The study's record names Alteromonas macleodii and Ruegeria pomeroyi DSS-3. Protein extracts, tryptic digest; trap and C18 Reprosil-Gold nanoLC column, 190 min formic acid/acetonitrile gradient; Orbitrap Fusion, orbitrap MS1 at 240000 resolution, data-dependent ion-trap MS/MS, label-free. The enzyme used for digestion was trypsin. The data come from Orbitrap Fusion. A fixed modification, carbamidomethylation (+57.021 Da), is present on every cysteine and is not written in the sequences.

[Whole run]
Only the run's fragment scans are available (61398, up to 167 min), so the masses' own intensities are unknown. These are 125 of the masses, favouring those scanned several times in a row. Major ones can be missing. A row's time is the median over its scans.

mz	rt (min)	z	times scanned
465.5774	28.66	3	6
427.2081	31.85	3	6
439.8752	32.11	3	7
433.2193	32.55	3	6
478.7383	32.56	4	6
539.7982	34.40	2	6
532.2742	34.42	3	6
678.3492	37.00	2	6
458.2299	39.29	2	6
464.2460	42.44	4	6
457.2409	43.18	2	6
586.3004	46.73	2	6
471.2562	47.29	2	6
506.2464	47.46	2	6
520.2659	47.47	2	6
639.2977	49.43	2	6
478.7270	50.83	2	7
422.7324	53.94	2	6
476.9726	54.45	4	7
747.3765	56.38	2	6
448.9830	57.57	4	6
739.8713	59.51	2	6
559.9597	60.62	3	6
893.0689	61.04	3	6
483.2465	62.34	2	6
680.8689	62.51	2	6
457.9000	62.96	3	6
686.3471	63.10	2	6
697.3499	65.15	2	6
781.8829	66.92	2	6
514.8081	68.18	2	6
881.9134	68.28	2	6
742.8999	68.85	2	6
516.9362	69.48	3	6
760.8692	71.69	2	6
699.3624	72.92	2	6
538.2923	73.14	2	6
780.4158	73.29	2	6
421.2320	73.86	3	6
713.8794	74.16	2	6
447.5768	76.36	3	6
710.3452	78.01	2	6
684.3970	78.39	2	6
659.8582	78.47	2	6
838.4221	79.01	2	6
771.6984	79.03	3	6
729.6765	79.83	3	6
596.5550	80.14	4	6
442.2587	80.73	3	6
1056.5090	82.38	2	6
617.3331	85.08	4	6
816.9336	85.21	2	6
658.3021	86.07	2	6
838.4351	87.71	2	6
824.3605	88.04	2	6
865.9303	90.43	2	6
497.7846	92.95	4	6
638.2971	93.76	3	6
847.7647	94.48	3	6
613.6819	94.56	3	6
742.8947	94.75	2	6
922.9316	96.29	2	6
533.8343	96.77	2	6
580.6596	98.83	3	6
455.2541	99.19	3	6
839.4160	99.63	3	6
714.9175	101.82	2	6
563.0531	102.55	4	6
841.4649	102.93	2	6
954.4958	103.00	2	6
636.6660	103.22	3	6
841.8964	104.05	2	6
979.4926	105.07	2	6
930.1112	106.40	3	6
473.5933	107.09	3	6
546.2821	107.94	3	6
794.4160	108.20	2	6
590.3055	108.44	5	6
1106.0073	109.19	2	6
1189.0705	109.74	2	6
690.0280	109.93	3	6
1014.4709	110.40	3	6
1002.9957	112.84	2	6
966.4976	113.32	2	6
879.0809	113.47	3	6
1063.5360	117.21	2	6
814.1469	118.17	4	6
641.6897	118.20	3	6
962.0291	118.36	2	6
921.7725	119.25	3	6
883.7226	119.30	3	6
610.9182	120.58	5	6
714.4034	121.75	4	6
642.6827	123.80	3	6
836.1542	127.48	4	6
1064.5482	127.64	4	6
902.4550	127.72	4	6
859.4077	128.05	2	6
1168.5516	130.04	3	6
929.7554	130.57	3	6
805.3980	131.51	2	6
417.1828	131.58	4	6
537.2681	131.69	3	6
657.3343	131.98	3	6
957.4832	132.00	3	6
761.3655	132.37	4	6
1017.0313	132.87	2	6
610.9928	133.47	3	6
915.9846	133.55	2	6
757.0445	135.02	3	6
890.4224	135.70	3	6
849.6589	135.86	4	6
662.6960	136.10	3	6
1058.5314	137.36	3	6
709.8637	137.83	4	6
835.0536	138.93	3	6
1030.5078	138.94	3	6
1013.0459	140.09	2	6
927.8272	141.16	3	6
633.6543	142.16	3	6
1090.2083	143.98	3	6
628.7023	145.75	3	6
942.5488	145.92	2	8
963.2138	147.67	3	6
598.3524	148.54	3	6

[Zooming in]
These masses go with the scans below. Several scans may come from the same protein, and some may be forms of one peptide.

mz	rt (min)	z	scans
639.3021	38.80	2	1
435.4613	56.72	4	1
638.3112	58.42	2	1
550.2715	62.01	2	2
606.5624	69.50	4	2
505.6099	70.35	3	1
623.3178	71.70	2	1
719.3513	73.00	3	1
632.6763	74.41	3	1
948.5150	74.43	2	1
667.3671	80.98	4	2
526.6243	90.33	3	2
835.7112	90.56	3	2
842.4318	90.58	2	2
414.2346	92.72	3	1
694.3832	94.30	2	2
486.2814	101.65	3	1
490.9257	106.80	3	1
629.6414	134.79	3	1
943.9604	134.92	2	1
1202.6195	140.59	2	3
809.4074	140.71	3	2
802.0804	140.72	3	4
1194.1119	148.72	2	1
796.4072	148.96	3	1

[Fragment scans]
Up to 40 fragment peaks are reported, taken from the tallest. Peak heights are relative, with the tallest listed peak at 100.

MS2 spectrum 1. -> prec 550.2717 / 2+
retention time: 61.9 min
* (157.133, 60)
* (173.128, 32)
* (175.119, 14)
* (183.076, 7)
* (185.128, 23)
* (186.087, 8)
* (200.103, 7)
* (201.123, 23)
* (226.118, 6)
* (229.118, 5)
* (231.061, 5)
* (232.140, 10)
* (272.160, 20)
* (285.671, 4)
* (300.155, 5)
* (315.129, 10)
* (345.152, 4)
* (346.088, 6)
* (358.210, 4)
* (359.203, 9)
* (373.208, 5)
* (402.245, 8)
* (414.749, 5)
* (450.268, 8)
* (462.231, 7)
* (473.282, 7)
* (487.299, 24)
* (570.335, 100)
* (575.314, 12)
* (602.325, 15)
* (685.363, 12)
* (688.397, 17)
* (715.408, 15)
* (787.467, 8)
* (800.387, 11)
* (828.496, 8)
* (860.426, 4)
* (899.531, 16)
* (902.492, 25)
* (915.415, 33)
Best match: ALDDDPAGIGR (high, 99%)
Annotation:
175.119: y1
232.140: y2
402.245: y4
473.282: y5
570.335: y6
285.671: y6^2
685.363: y7
800.387: y8
915.415: y9
185.128: b2
300.155: b3
157.133: a2
272.160: a3
201.123: int. LD-28
226.118: int. PAG
229.118: int. LD
231.061: int. DD
346.088: int. DDD

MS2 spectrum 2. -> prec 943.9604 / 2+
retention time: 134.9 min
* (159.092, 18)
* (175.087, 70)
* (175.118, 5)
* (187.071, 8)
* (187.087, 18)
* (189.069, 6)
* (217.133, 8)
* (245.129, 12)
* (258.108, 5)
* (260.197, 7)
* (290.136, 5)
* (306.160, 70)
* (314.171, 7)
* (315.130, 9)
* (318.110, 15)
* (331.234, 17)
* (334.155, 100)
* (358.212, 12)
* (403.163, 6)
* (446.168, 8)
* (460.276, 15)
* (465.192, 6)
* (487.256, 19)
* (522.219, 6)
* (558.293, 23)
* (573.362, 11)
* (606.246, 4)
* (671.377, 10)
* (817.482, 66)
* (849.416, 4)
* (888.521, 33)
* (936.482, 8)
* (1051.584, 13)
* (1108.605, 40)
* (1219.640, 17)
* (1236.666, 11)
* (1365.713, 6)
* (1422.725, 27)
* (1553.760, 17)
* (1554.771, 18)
Best match: FWMGEQGYAPFLEALK (high, 99%)
Annotation:
260.197: y2
331.234: y3
460.276: y4
573.362: y5
817.482: y7
888.521: y8
1051.584: y9
1108.605: y10
1236.666: y11
1365.713: y12
1422.725: y13
1553.760: y14
334.155: b2
465.192: b3
522.219: b4
1219.640: y11-17
306.160: a2
187.071: int. GE
189.069: int. MG
217.133: int. PF-28
245.129: int. PF
258.108: int. EQ
314.171: int. LEA
315.130: int. GEQ
318.110: int. MGE
358.212: int. PFL
446.168: int. MGEQ
487.256: int. PFLE
558.293: int. PFLEA
671.377: int. PFLEAL
159.092: immonium W
1554.771: y14 isotope

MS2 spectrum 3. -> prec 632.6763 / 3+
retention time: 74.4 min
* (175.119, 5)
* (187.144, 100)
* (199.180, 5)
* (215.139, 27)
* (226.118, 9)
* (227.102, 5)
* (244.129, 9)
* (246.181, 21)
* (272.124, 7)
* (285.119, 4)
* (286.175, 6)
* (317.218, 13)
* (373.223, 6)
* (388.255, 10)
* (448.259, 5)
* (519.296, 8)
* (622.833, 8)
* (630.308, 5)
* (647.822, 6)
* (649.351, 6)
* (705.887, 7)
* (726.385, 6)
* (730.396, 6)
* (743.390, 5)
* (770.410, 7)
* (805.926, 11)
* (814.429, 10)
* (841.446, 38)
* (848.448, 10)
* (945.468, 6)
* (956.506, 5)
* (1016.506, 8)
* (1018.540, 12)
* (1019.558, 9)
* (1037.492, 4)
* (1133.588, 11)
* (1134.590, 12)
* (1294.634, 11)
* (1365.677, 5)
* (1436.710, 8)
Best match: TIAAEINARPEQVDAAVK (high, 99%)
Annotation:
246.181: y2
317.218: y3
388.255: y4
956.506: y9
649.351: y12^2
705.887: y13^2
770.410: y14^2
805.926: y15^2
841.446: y16^2
215.139: b2
286.175: b3
1019.558: b10-18
187.144: a2
227.102: int. PE
272.124: int. AAE
Further peaks fit a co-eluting peptide: KDSGELIAMAVK, charge 2, m/z 631.34; its peaks: b2 244.129, y4 448.259, y5 519.296, b6 630.308, b7 743.390, b8 814.429, b9 945.468, b10 1016.506, y11 1133.588

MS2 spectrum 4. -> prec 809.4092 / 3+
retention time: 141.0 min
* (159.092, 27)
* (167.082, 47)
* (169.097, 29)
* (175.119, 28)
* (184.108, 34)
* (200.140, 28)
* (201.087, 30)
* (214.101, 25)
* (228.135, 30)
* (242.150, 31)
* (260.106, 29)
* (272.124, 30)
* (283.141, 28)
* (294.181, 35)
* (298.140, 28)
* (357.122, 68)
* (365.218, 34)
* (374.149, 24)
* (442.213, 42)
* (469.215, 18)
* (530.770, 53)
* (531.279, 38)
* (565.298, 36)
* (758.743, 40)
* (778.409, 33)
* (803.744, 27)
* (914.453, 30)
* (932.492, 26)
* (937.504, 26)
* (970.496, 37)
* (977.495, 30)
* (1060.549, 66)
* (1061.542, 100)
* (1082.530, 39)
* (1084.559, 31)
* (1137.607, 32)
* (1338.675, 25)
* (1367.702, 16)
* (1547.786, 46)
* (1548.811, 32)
Best match: QMNILQVAGLFEPGQNVAEAFK plus a sodium ion in place of a proton (+21.982 Da), site not determined (low, 40%) / something else (low, 60%)
Annotation:
294.181: y2
365.218: y3
565.298: y5
778.409: y7
1060.549: y10
530.770: y10^2
970.496: y18^2
260.106: b2
374.149: b3
357.122: b3-17
228.135: int. VAG
242.150: int. AGL
272.124: int. AEA
283.141: int. PGQ

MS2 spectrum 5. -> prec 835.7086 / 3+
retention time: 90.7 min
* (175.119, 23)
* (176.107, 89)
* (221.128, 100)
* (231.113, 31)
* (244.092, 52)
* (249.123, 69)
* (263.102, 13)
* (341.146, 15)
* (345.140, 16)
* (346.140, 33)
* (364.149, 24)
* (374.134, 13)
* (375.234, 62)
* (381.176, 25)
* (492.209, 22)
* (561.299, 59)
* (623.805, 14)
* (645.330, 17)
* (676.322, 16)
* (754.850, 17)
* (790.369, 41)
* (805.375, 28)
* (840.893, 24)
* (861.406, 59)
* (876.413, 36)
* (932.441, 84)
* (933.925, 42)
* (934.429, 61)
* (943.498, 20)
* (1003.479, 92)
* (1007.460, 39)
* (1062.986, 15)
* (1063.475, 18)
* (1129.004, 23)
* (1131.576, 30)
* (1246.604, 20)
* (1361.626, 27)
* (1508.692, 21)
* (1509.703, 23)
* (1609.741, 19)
Best match: FTDQFDAATFDDKAAANDADLSR (high, 99%)
Annotation:
175.119: y1
375.234: y3
561.299: y5
676.322: y6
790.369: y7
861.406: y8
932.441: y9
1003.479: y10
1131.576: y11
1246.604: y12
623.805: y12^2
1361.626: y13
1508.692: y14
754.850: y14^2
1609.741: y15
805.375: y15^2
840.893: y16^2
876.413: y17^2
933.925: y18^2
1007.460: y19^2
1129.004: y21^2
249.123: b2
364.149: b3
492.209: b4
231.113: b2-18
346.140: b3-18
221.128: a2
244.092: int. DQ
263.102: int. FD
345.140: int. TDQ
934.429: y18^2 isotope
1509.703: y14 isotope

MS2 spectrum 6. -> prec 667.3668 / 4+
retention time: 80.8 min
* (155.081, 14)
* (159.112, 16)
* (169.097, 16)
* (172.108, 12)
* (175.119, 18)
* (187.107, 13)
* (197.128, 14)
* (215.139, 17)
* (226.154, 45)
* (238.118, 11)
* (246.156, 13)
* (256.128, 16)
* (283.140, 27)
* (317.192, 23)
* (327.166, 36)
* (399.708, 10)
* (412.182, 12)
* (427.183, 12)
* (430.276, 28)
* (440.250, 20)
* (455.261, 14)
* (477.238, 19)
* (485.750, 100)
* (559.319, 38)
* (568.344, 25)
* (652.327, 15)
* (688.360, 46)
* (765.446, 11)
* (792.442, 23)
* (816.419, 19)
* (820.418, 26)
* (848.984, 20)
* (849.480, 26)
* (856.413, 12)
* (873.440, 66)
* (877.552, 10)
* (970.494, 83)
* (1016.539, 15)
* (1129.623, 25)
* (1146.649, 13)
Best match: PAPKPEAEPVLKPSAALPGQEELAAR (fairly high, 90%)
Annotation:
175.119: y1
246.156: y2
317.192: y3
430.276: y4
559.319: y5
688.360: y6
816.419: y7
873.440: y8
970.494: y9
485.750: y9^2
169.097: b2
820.418: b8
1016.539: b10
1129.623: b11
792.442: b16^2
848.984: b17^2
399.708: y7-18^2
856.413: y8-17
477.238: y9-17^2
155.081: int. PG
197.128: int. PV
226.154: int. PK
238.118: int. PSA-18
256.128: int. PSA
283.140: int. PGQ
327.166: int. PSAA
412.182: int. PGQE
427.183: int. PEAE
440.250: int. PSAAL
652.327: int. PKPEAE
849.480: b17^2 isotope

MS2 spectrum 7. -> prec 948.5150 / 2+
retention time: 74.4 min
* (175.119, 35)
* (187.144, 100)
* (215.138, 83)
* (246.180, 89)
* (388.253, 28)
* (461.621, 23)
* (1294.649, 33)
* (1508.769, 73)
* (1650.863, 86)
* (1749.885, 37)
The same neutral mass as scan 3, at another charge and at about the same time. The peaks in common include that scan's b2, y2 and y4.
Best match: TIAAEINARPEQVDAAVK (fairly high, 90%)
Annotation:
246.180: y2
388.253: y4
215.138: b2
1294.649: b12
1508.769: b14
1650.863: b16
1749.885: b17
187.144: a2

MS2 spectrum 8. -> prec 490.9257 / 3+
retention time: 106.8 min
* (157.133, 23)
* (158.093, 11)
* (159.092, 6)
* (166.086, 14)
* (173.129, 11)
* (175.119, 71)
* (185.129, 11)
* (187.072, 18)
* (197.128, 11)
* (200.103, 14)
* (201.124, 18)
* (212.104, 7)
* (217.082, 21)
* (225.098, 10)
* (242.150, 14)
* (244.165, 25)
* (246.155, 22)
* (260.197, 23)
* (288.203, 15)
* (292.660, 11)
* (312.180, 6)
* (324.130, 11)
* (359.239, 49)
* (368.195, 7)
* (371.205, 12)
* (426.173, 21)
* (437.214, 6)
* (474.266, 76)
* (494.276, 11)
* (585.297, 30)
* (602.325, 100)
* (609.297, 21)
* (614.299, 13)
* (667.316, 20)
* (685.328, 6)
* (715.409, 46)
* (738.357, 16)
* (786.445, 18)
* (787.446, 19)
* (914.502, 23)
Best match: GGGGSGALGAALQDALR (high, 99%)
Annotation:
175.119: y1
288.203: y2
359.239: y3
474.266: y4
602.325: y5
715.409: y6
786.445: y7
914.502: y9
685.328: b10
158.093: y1-17
585.297: y5-17
292.660: y5-18^2
426.173: b7-18
667.316: b10-18
738.357: b11-18
157.133: int. AL-28
185.129: int. AL
187.072: int. DA
200.103: int. GAA
242.150: int. LQ

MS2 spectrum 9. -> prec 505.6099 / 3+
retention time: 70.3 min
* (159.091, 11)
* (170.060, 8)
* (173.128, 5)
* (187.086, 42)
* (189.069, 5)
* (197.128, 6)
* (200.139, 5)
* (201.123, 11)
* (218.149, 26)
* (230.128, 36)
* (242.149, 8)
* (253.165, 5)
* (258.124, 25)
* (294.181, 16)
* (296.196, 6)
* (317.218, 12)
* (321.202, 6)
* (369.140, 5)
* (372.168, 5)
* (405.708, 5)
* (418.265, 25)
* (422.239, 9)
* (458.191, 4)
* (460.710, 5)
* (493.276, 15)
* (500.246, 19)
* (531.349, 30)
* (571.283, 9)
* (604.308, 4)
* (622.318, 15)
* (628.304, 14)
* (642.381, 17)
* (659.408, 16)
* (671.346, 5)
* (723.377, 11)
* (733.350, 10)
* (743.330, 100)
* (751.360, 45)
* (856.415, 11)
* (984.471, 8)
Best match: LRDDAGDLQITVAK (high, 99%)
Annotation:
218.149: y2
317.218: y3
418.265: y4
531.349: y5
659.408: y6
500.246: b4
571.283: b5
628.304: b6
743.330: b7
372.168: b7^2
856.415: b8
984.471: b9
200.139: y2-18
201.123: y2-17
642.381: y6-17
321.202: y6-18^2
253.165: b2-17
242.149: int. LQ
Further peaks fit a co-eluting peptide: AWEEAGAFK, charge 2, m/z 504.74; its peaks: b2 258.124, y2 294.181, y4 422.239, y5 493.276, y6 622.318, y7 751.360

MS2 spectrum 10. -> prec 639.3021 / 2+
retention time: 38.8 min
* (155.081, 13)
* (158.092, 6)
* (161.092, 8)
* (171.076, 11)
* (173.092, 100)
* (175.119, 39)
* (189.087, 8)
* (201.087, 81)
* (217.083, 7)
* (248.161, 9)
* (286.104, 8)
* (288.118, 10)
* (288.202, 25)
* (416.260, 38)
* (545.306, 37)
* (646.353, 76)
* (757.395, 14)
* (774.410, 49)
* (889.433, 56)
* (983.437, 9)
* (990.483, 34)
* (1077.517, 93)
Best match: AESTDQTEQLR (high, 99%)
Annotation:
175.119: y1
288.202: y2
416.260: y3
545.306: y4
646.353: y5
774.410: y6
889.433: y7
990.483: y8
1077.517: y9
201.087: b2
288.118: b3
158.092: y1-17
173.092: a2
161.092: int. ST-28
171.076: int. ST-18
189.087: int. ST
217.083: int. ES

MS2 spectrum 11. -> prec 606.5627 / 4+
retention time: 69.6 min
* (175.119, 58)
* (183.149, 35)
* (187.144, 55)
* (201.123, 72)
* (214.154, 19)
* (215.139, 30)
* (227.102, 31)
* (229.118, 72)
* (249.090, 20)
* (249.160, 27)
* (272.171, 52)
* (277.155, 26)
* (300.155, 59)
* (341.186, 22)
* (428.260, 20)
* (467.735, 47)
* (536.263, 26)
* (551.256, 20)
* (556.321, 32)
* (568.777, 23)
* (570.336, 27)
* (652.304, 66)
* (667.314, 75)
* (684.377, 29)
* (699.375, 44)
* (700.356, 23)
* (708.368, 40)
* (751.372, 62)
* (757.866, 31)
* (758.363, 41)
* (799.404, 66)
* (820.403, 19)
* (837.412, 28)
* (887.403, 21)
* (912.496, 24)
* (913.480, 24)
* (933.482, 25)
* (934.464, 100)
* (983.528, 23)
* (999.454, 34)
Best match: IRDGKEPLDASAVHPEAYEVAR (fairly high, 90%)
Annotation:
175.119: y1
708.368: y6
837.412: y7
934.464: y8
467.735: y8^2
536.263: y9^2
700.356: y13^2
757.866: y14^2
570.336: b5
699.375: b6
341.186: b6-18^2
300.155: int. LDA
758.363: y14^2 isotope

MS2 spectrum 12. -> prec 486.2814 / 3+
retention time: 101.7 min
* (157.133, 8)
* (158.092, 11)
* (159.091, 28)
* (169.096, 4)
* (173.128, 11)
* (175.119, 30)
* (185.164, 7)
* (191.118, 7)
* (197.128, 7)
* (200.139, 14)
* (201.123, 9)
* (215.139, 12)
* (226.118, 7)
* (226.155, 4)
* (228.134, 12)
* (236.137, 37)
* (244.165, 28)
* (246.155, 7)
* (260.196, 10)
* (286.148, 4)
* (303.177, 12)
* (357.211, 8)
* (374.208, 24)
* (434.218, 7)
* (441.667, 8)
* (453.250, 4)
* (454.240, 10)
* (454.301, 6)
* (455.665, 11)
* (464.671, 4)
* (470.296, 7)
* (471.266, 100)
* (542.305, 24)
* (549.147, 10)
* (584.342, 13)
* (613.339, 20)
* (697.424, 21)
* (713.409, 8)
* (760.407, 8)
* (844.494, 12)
Best match: NLKDLLFAAPAGAR (high, 99%)
Annotation:
175.119: y1
246.155: y2
303.177: y3
471.266: y5
236.137: y5^2
542.305: y6
613.339: y7
760.407: y8
228.134: b2
584.342: b5
697.424: b6
844.494: b7
158.092: y1-17
286.148: y3-17
454.240: y5-17
453.250: b4-18
200.139: a2
169.096: int. AP
226.118: int. PAG
357.211: int. LKD
470.296: int. LKDL

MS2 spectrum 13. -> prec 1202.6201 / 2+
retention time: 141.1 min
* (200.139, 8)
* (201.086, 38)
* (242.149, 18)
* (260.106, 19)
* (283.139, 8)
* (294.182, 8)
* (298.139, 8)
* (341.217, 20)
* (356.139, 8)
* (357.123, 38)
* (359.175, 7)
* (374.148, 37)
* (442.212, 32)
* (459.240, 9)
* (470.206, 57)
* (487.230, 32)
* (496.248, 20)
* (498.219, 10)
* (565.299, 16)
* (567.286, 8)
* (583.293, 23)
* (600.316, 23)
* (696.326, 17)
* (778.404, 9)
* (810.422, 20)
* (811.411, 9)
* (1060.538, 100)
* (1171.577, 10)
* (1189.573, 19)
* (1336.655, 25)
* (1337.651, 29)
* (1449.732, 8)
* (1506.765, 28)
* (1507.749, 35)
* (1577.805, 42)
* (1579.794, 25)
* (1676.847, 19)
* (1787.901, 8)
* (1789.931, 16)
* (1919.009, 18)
Best match: QMNILQVAGLFEPGQNVAEAFK (high, 99%)
Annotation:
294.182: y2
565.299: y5
778.404: y7
1060.538: y10
1189.573: y11
1336.655: y12
1449.732: y13
1506.765: y14
1577.805: y15
1676.847: y16
260.106: b2
374.148: b3
487.230: b4
600.316: b5
1171.577: y11-18
1787.901: y17-17
356.139: b3-18
357.123: b3-17
470.206: b4-17
583.293: b5-17
810.422: b7-17
459.240: a4
201.086: int. AE
242.149: int. LQ
283.139: int. PGQ
341.217: int. NIL
359.175: int. MNI
496.248: int. PGQNV
567.286: int. PGQNVA
1337.651: y12 isotope

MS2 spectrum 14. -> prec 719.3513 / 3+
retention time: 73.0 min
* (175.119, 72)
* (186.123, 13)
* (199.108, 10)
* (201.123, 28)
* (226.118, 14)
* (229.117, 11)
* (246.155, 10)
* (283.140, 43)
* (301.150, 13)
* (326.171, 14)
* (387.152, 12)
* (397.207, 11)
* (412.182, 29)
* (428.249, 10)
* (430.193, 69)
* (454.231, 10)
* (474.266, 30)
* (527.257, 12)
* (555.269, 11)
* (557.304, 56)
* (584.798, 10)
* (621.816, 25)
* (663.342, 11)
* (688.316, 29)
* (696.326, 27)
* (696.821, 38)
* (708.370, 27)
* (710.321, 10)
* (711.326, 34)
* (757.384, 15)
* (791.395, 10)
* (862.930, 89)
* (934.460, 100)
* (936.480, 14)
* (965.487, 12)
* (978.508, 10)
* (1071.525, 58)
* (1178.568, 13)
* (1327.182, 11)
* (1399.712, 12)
Best match: DGKEPLDASAVHPEAYEVAR with an M+2 precursor (fairly high, 90%)
Annotation:
175.119: y1
246.155: y2
474.266: y4
708.370: y6
934.460: y8
1071.525: y9
1399.712: y13
862.930: y16^2
301.150: b3
430.193: b4
527.257: y9-18^2
283.140: b3-18
412.182: b4-18
186.123: int. GK
201.123: int. LD-28
229.117: int. LD
326.171: int. PLD
397.207: int. PLDA

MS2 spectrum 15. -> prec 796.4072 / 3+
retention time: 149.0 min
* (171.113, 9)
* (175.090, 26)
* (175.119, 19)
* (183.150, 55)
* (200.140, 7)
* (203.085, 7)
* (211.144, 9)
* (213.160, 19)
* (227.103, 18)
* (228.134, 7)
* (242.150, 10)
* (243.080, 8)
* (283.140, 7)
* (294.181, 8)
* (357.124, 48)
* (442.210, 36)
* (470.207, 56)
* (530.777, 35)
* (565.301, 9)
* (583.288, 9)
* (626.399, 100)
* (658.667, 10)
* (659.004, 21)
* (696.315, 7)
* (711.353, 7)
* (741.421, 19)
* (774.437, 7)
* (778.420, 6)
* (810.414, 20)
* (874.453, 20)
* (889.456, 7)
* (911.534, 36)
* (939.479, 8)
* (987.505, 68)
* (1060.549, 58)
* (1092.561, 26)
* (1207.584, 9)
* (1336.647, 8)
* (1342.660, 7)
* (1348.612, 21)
Against scan 13, this peptide measures about 17.03 Da lighter. The peaks in common include that scan's y2, y5, y7, y10 and y12. Shifted by that mass: that scan's b2 to 243.080, b3 to 357.124, b4 to 470.207, b5 to 583.288.
Best match: (-17.03)-QMNILQVAGLFEPGQNVAEAFK (high, 99%)
Annotation:
294.181: y2
565.301: y5
778.420: y7
1060.549: y10
530.777: y10^2
1336.647: y12
243.080: b2
357.124: b3
470.207: b4
583.288: b5
711.353: b6
810.414: b7
889.456: y8-17
442.210: a4
228.134: int. VAG
242.150: int. AGL
283.140: int. PGQ

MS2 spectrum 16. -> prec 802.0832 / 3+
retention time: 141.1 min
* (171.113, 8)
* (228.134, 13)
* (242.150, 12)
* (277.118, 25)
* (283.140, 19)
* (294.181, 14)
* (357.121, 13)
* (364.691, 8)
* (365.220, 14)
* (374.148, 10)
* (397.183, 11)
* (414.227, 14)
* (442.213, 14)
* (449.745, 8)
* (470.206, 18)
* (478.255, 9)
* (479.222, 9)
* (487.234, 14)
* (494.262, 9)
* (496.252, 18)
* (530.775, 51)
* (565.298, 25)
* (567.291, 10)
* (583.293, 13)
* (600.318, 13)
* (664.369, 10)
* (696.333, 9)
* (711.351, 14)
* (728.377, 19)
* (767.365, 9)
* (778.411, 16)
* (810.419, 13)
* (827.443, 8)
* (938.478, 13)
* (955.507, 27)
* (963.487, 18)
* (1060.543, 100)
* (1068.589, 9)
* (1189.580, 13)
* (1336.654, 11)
Same neutral mass as scan 13, at another charge and at about the same time. Shared peaks include scan 13's b4, b5, y2, y5, y7, y10, y11 and y12.
Best match: QMNILQVAGLFEPGQNVAEAFK (high, 99%)
Annotation:
294.181: y2
365.220: y3
494.262: y4
565.298: y5
664.369: y6
778.411: y7
963.487: y9
1060.543: y10
530.775: y10^2
1189.580: y11
1336.654: y12
374.148: b3
487.234: b4
600.318: b5
728.377: b6
827.443: b7
955.507: b9
1068.589: b10
357.121: b3-17
470.206: b4-17
583.293: b5-17
711.351: b6-17
810.419: b7-17
938.478: b9-17
171.113: int. VA
228.134: int. NI
242.150: int. LQ
277.118: int. FE
283.140: int. PGQ
397.183: int. PGQN
496.252: int. PGQNV
567.291: int. PGQNVA

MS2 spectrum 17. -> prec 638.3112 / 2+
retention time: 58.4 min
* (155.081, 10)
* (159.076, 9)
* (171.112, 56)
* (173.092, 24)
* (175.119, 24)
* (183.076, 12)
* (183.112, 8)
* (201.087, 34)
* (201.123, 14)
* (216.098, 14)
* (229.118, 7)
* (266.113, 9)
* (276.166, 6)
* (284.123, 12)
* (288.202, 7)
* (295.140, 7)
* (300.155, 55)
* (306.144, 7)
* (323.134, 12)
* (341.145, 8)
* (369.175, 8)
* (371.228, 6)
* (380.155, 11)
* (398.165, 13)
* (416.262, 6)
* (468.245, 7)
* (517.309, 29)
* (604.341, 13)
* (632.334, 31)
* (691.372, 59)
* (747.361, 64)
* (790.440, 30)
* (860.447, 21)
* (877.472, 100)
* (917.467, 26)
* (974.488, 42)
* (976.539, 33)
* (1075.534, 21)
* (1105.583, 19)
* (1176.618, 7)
Best match: EATGGLDDTQLR (high, 99%)
Annotation:
175.119: y1
288.202: y2
416.262: y3
517.309: y4
632.334: y5
747.361: y6
860.447: y7
917.467: y8
974.488: y9
1075.534: y10
201.087: b2
183.076: b2-18
284.123: b3-18
341.145: b4-18
398.165: b5-18
173.092: a2
159.076: int. TG
201.123: int. LD-28
216.098: int. TGG
229.118: int. LD
Further peaks fit a co-eluting peptide: VAEVSVSTQVTR, charge 2, m/z 638.35; its peaks: b2 171.112, y2 276.166, b3 300.155, y5 604.341, y6 691.372, y7 790.440, y8 877.472, y9 976.539, y10 1105.583, y11 1176.618

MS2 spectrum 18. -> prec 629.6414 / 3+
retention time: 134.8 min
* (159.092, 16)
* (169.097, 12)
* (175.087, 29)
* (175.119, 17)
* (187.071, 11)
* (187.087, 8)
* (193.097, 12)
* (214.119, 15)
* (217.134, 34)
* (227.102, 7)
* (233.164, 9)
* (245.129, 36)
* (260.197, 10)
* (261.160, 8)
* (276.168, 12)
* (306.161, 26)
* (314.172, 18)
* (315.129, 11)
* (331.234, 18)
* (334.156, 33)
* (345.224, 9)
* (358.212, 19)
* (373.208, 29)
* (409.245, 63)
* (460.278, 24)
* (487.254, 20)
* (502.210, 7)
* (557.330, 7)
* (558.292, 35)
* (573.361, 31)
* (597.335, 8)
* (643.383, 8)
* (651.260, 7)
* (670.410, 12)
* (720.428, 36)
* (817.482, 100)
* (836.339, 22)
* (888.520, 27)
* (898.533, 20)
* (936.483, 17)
Same neutral mass as scan 2, at another charge and at about the same time. Shared peaks include that scan's b2, y2, y3, y4, y5, y7 and y8.
Best match: FWMGEQGYAPFLEALK (high, 99%)
Annotation:
260.197: y2
331.234: y3
460.278: y4
573.361: y5
720.428: y6
817.482: y7
409.245: y7^2
888.520: y8
334.156: b2
651.260: b5
836.339: b7
306.161: a2
169.097: int. AP
187.071: int. GE
217.134: int. PF-28
233.164: int. FL-28
245.129: int. PF
261.160: int. FL
314.172: int. LEA
315.129: int. GEQ
358.212: int. PFL
487.254: int. PFLE
558.292: int. PFLEA
159.092: immonium W

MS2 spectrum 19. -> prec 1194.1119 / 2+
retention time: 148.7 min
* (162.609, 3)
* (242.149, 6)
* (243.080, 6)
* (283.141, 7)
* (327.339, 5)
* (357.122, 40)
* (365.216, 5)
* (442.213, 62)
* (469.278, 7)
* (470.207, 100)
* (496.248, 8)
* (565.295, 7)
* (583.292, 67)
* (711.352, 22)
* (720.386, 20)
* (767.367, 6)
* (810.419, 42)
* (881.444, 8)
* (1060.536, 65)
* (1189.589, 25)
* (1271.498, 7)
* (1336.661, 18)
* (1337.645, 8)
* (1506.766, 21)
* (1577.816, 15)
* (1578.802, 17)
The same neutral mass as scan 15, at another charge and at about the same time. The peaks in common include scan 15's b3, b4, b5, b6, b7, y5, y10 and y12.
Best match: (-17.03)-QMNILQVAGLFEPGQNVAEAFK (fairly high, 90%)
Annotation:
365.216: y3
565.295: y5
1060.536: y10
1189.589: y11
1336.661: y12
1506.766: y14
1577.816: y15
243.080: b2
357.122: b3
470.207: b4
583.292: b5
711.352: b6
810.419: b7
881.444: b8
442.213: a4
242.149: int. LQ
283.141: int. PGQ
469.278: int. NILQ

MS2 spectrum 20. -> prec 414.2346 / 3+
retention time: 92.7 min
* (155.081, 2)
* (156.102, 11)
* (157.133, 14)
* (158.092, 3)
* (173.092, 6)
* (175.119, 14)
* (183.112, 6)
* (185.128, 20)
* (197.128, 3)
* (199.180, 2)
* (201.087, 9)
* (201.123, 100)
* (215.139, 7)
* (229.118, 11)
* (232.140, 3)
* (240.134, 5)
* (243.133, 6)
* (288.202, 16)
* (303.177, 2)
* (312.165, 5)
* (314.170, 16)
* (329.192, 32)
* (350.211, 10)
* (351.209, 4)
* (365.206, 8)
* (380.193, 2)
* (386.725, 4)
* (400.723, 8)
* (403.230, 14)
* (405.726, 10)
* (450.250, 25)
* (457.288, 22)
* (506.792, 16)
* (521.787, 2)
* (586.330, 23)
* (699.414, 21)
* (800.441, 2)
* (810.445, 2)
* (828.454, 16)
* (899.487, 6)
Best match: DILAELEKPGR (high, 99%)
Annotation:
175.119: y1
232.140: y2
329.192: y3
457.288: y4
586.330: y5
699.414: y6
350.211: y6^2
828.454: y7
899.487: y8
450.250: y8^2
506.792: y9^2
229.118: b2
158.092: y1-17
312.165: y3-17
810.445: y7-18
405.726: y7-18^2
201.123: a2
155.081: int. PG
157.133: int. LA-28
173.092: int. AE-28
185.128: int. LA
201.087: int. AE
215.139: int. EL-28
243.133: int. EL
314.170: int. LAE

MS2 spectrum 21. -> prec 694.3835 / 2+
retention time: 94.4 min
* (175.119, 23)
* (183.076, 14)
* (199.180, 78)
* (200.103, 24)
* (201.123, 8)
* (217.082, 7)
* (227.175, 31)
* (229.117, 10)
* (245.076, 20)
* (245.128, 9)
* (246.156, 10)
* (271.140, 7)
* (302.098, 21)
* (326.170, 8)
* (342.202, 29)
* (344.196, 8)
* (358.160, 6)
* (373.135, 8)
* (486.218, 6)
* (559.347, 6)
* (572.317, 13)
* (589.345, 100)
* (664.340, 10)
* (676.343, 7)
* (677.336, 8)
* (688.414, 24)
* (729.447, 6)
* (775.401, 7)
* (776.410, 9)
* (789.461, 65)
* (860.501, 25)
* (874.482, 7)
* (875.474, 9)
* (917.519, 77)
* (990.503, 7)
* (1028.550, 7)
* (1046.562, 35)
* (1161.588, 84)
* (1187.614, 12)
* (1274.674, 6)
Best match: LLDEGATVPFVAR (high, 99%)
Annotation:
175.119: y1
246.156: y2
589.345: y5
688.414: y6
789.461: y7
860.501: y8
917.519: y9
1046.562: y10
1161.588: y11
1274.674: y12
227.175: b2
342.202: b3
572.317: y5-17
1028.550: y10-18
199.180: a2
201.123: int. TV
217.082: int. DE-28
229.117: int. LD
245.076: int. DE
245.128: int. PF
302.098: int. DEG
344.196: int. VPF
358.160: int. LDE
373.135: int. DEGA

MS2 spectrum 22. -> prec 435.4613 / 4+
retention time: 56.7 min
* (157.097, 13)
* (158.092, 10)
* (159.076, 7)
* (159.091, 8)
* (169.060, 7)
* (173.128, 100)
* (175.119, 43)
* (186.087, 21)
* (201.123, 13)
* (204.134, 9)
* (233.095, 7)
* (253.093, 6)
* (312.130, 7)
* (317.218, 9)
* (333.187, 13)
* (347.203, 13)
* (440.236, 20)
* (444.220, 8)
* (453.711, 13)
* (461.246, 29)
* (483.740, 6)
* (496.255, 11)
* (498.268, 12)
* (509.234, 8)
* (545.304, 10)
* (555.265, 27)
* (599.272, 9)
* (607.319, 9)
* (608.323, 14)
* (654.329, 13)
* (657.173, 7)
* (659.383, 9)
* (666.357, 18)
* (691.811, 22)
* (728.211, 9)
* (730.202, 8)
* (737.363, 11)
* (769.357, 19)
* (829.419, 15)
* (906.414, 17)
Best match: SIGVGQYQHDVDQHR (high, 99%)
Annotation:
175.119: y1
440.236: y3
555.265: y4
654.329: y5
769.357: y6
906.414: y7
453.711: y7^2
599.272: y9^2
691.811: y11^2
201.123: b2
158.092: y1-17
173.128: a2
157.097: int. GV
186.087: int. GQ
253.093: int. HD

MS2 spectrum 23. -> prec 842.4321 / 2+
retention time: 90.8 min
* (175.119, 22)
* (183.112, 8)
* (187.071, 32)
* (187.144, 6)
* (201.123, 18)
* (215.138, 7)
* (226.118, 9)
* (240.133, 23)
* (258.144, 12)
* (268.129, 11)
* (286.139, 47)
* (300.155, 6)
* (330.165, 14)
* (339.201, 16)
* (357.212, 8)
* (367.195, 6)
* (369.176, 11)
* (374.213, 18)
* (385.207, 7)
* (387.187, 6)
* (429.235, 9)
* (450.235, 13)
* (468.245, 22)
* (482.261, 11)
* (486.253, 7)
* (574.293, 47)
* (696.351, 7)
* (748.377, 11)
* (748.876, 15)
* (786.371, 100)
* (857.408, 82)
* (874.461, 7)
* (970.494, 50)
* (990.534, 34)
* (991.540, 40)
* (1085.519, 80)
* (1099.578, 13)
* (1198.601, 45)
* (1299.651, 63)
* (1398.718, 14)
Best match: EGVVTLDIAPDAEGAAR (high, 99%)
Annotation:
175.119: y1
374.213: y4
574.293: y6
786.371: y8
857.408: y9
970.494: y10
1085.519: y11
1198.601: y12
1299.651: y13
1398.718: y14
187.071: b2
286.139: b3
385.207: b4
486.253: b5
268.129: b3-18
367.195: b4-18
468.245: b5-18
696.351: b7-18
258.144: a3
357.212: a4
183.112: int. VT-18
187.144: int. TL-28
201.123: int. VT
215.138: int. TL
300.155: int. DIA
330.165: int. TLD
429.235: int. VTLD

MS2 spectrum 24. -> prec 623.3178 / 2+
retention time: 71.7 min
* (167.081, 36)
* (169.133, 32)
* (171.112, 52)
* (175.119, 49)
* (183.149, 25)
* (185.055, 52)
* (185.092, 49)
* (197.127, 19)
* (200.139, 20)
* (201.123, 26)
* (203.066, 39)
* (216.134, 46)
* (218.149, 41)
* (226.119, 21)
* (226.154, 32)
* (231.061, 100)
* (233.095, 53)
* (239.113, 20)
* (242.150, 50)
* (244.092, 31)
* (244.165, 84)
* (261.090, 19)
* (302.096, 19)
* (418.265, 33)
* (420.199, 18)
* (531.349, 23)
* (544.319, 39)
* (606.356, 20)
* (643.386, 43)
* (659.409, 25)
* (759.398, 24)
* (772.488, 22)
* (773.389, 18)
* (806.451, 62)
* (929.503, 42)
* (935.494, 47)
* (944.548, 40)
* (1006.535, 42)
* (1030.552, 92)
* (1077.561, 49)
Against scan 9, this peptide measures about 269.19 Da lighter. The peaks in common include scan 9's y2, y4, y5 and y6. Moved by the same mass: scan 9's b4 to 231.061 (b2 here), b5 to 302.096 (b3 here).
Best match: DDAGDLQITVAK (high, 99%)
Annotation:
218.149: y2
418.265: y4
531.349: y5
659.409: y6
772.488: y7
944.548: y9
231.061: b2
302.096: b3
200.139: y2-18
201.123: y2-17
203.066: a2
244.092: int. DAG

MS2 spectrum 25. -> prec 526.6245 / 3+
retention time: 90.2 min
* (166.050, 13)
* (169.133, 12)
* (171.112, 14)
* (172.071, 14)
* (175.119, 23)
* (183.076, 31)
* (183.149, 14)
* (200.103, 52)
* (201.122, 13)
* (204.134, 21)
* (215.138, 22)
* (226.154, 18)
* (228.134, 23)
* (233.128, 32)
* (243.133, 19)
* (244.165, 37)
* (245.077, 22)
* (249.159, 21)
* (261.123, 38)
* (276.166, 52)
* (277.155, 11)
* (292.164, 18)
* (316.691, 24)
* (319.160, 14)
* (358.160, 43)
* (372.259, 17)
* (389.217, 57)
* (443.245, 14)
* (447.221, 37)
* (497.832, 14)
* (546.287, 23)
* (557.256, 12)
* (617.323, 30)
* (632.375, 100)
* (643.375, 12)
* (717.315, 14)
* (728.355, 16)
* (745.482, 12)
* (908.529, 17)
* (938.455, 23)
Best match: AQLEDIYLPYKPK (high, 99%)
Annotation:
244.165: y2
372.259: y3
632.375: y5
316.691: y5^2
908.529: y7
200.103: b2
557.256: b5
226.154: y2-18
183.076: b2-17
358.160: int. LED
389.217: int. PYK

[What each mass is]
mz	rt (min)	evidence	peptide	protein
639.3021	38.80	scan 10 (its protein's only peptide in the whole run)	AESTDQTEQLR	Transcriptional regulator, MarR family (Q5LTF6) (rests on one peptide)
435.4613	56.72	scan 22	SIGVGQYQHDVDQHR	Small ribosomal subunit protein bS1 (Q5LKS3)
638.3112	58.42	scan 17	EATGGLDDTQLR	Small ribosomal subunit protein bS1 (Q5LKS3)
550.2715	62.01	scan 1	ALDDDPAGIGR	nqrC
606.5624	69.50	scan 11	IRDGKEPLDASAVHPEAYEVAR	Small ribosomal subunit protein bS1 (Q5LKS3)
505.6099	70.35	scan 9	LRDDAGDLQITVAK	nqrC
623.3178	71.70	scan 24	DDAGDLQITVAK	nqrC
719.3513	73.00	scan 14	DGKEPLDASAVHPEAYEVAR with an M+2 precursor	Small ribosomal subunit protein bS1 (Q5LKS3)
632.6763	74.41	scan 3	TIAAEINARPEQVDAAVK	Small ribosomal subunit protein bS1 (Q5LKS3)
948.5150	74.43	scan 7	TIAAEINARPEQVDAAVK	Small ribosomal subunit protein bS1 (Q5LKS3)
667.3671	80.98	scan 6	PAPKPEAEPVLKPSAALPGQEELAAR	nuoE
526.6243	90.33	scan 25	AQLEDIYLPYKPK	Small ribosomal subunit protein bS1 (Q5LKS3)
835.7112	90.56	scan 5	FTDQFDAATFDDKAAANDADLSR	nqrC
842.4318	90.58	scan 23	EGVVTLDIAPDAEGAAR	Small ribosomal subunit protein bS1 (Q5LKS3)
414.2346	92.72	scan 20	DILAELEKPGR	Small ribosomal subunit protein bS1 (Q5LKS3)
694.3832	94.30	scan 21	LLDEGATVPFVAR	Small ribosomal subunit protein bS1 (Q5LKS3)
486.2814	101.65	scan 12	NLKDLLFAAPAGAR	Small ribosomal subunit protein bS1 (Q5LKS3)
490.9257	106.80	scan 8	GGGGSGALGAALQDALR	Small ribosomal subunit protein bS1 (Q5LKS3)
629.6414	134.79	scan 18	FWMGEQGYAPFLEALK	nqrC
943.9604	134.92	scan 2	FWMGEQGYAPFLEALK	nqrC
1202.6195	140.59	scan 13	QMNILQVAGLFEPGQNVAEAFK	nqrC
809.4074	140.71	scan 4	QMNILQVAGLFEPGQNVAEAFK with a sodium ion in place of a proton (+21.982 Da) (unlocalised) (only a guess)	nqrC, if the peptide is right
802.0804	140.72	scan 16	QMNILQVAGLFEPGQNVAEAFK	nqrC
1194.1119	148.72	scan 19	(-17.03)-QMNILQVAGLFEPGQNVAEAFK	nqrC
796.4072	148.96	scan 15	(-17.03)-QMNILQVAGLFEPGQNVAEAFK	nqrC

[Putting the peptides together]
- Scans 1, 2, 5, 9, 13, 15, 16, 18, 19 and 24: 6 peptides of Na(+)-translocating NADH-quinone reductase subunit C (nqrC, Q5LLI9). These scans cover residues 59-80, 94-127, 205-218 and 248-263 of its 267 residues. Scan 4 may belong here too.
- Scans 3, 7, 8, 11, 12, 14, 17, 20, 21, 22, 23 and 25: 11 peptides of Small ribosomal subunit protein bS1 (SPOA0306, Q5LKS3). These scans cover residues 7-37, 41-52, 96-108, 228-244, 304-317, 458-472, 550-571, 611-621 and 747-763 of its 765 residues.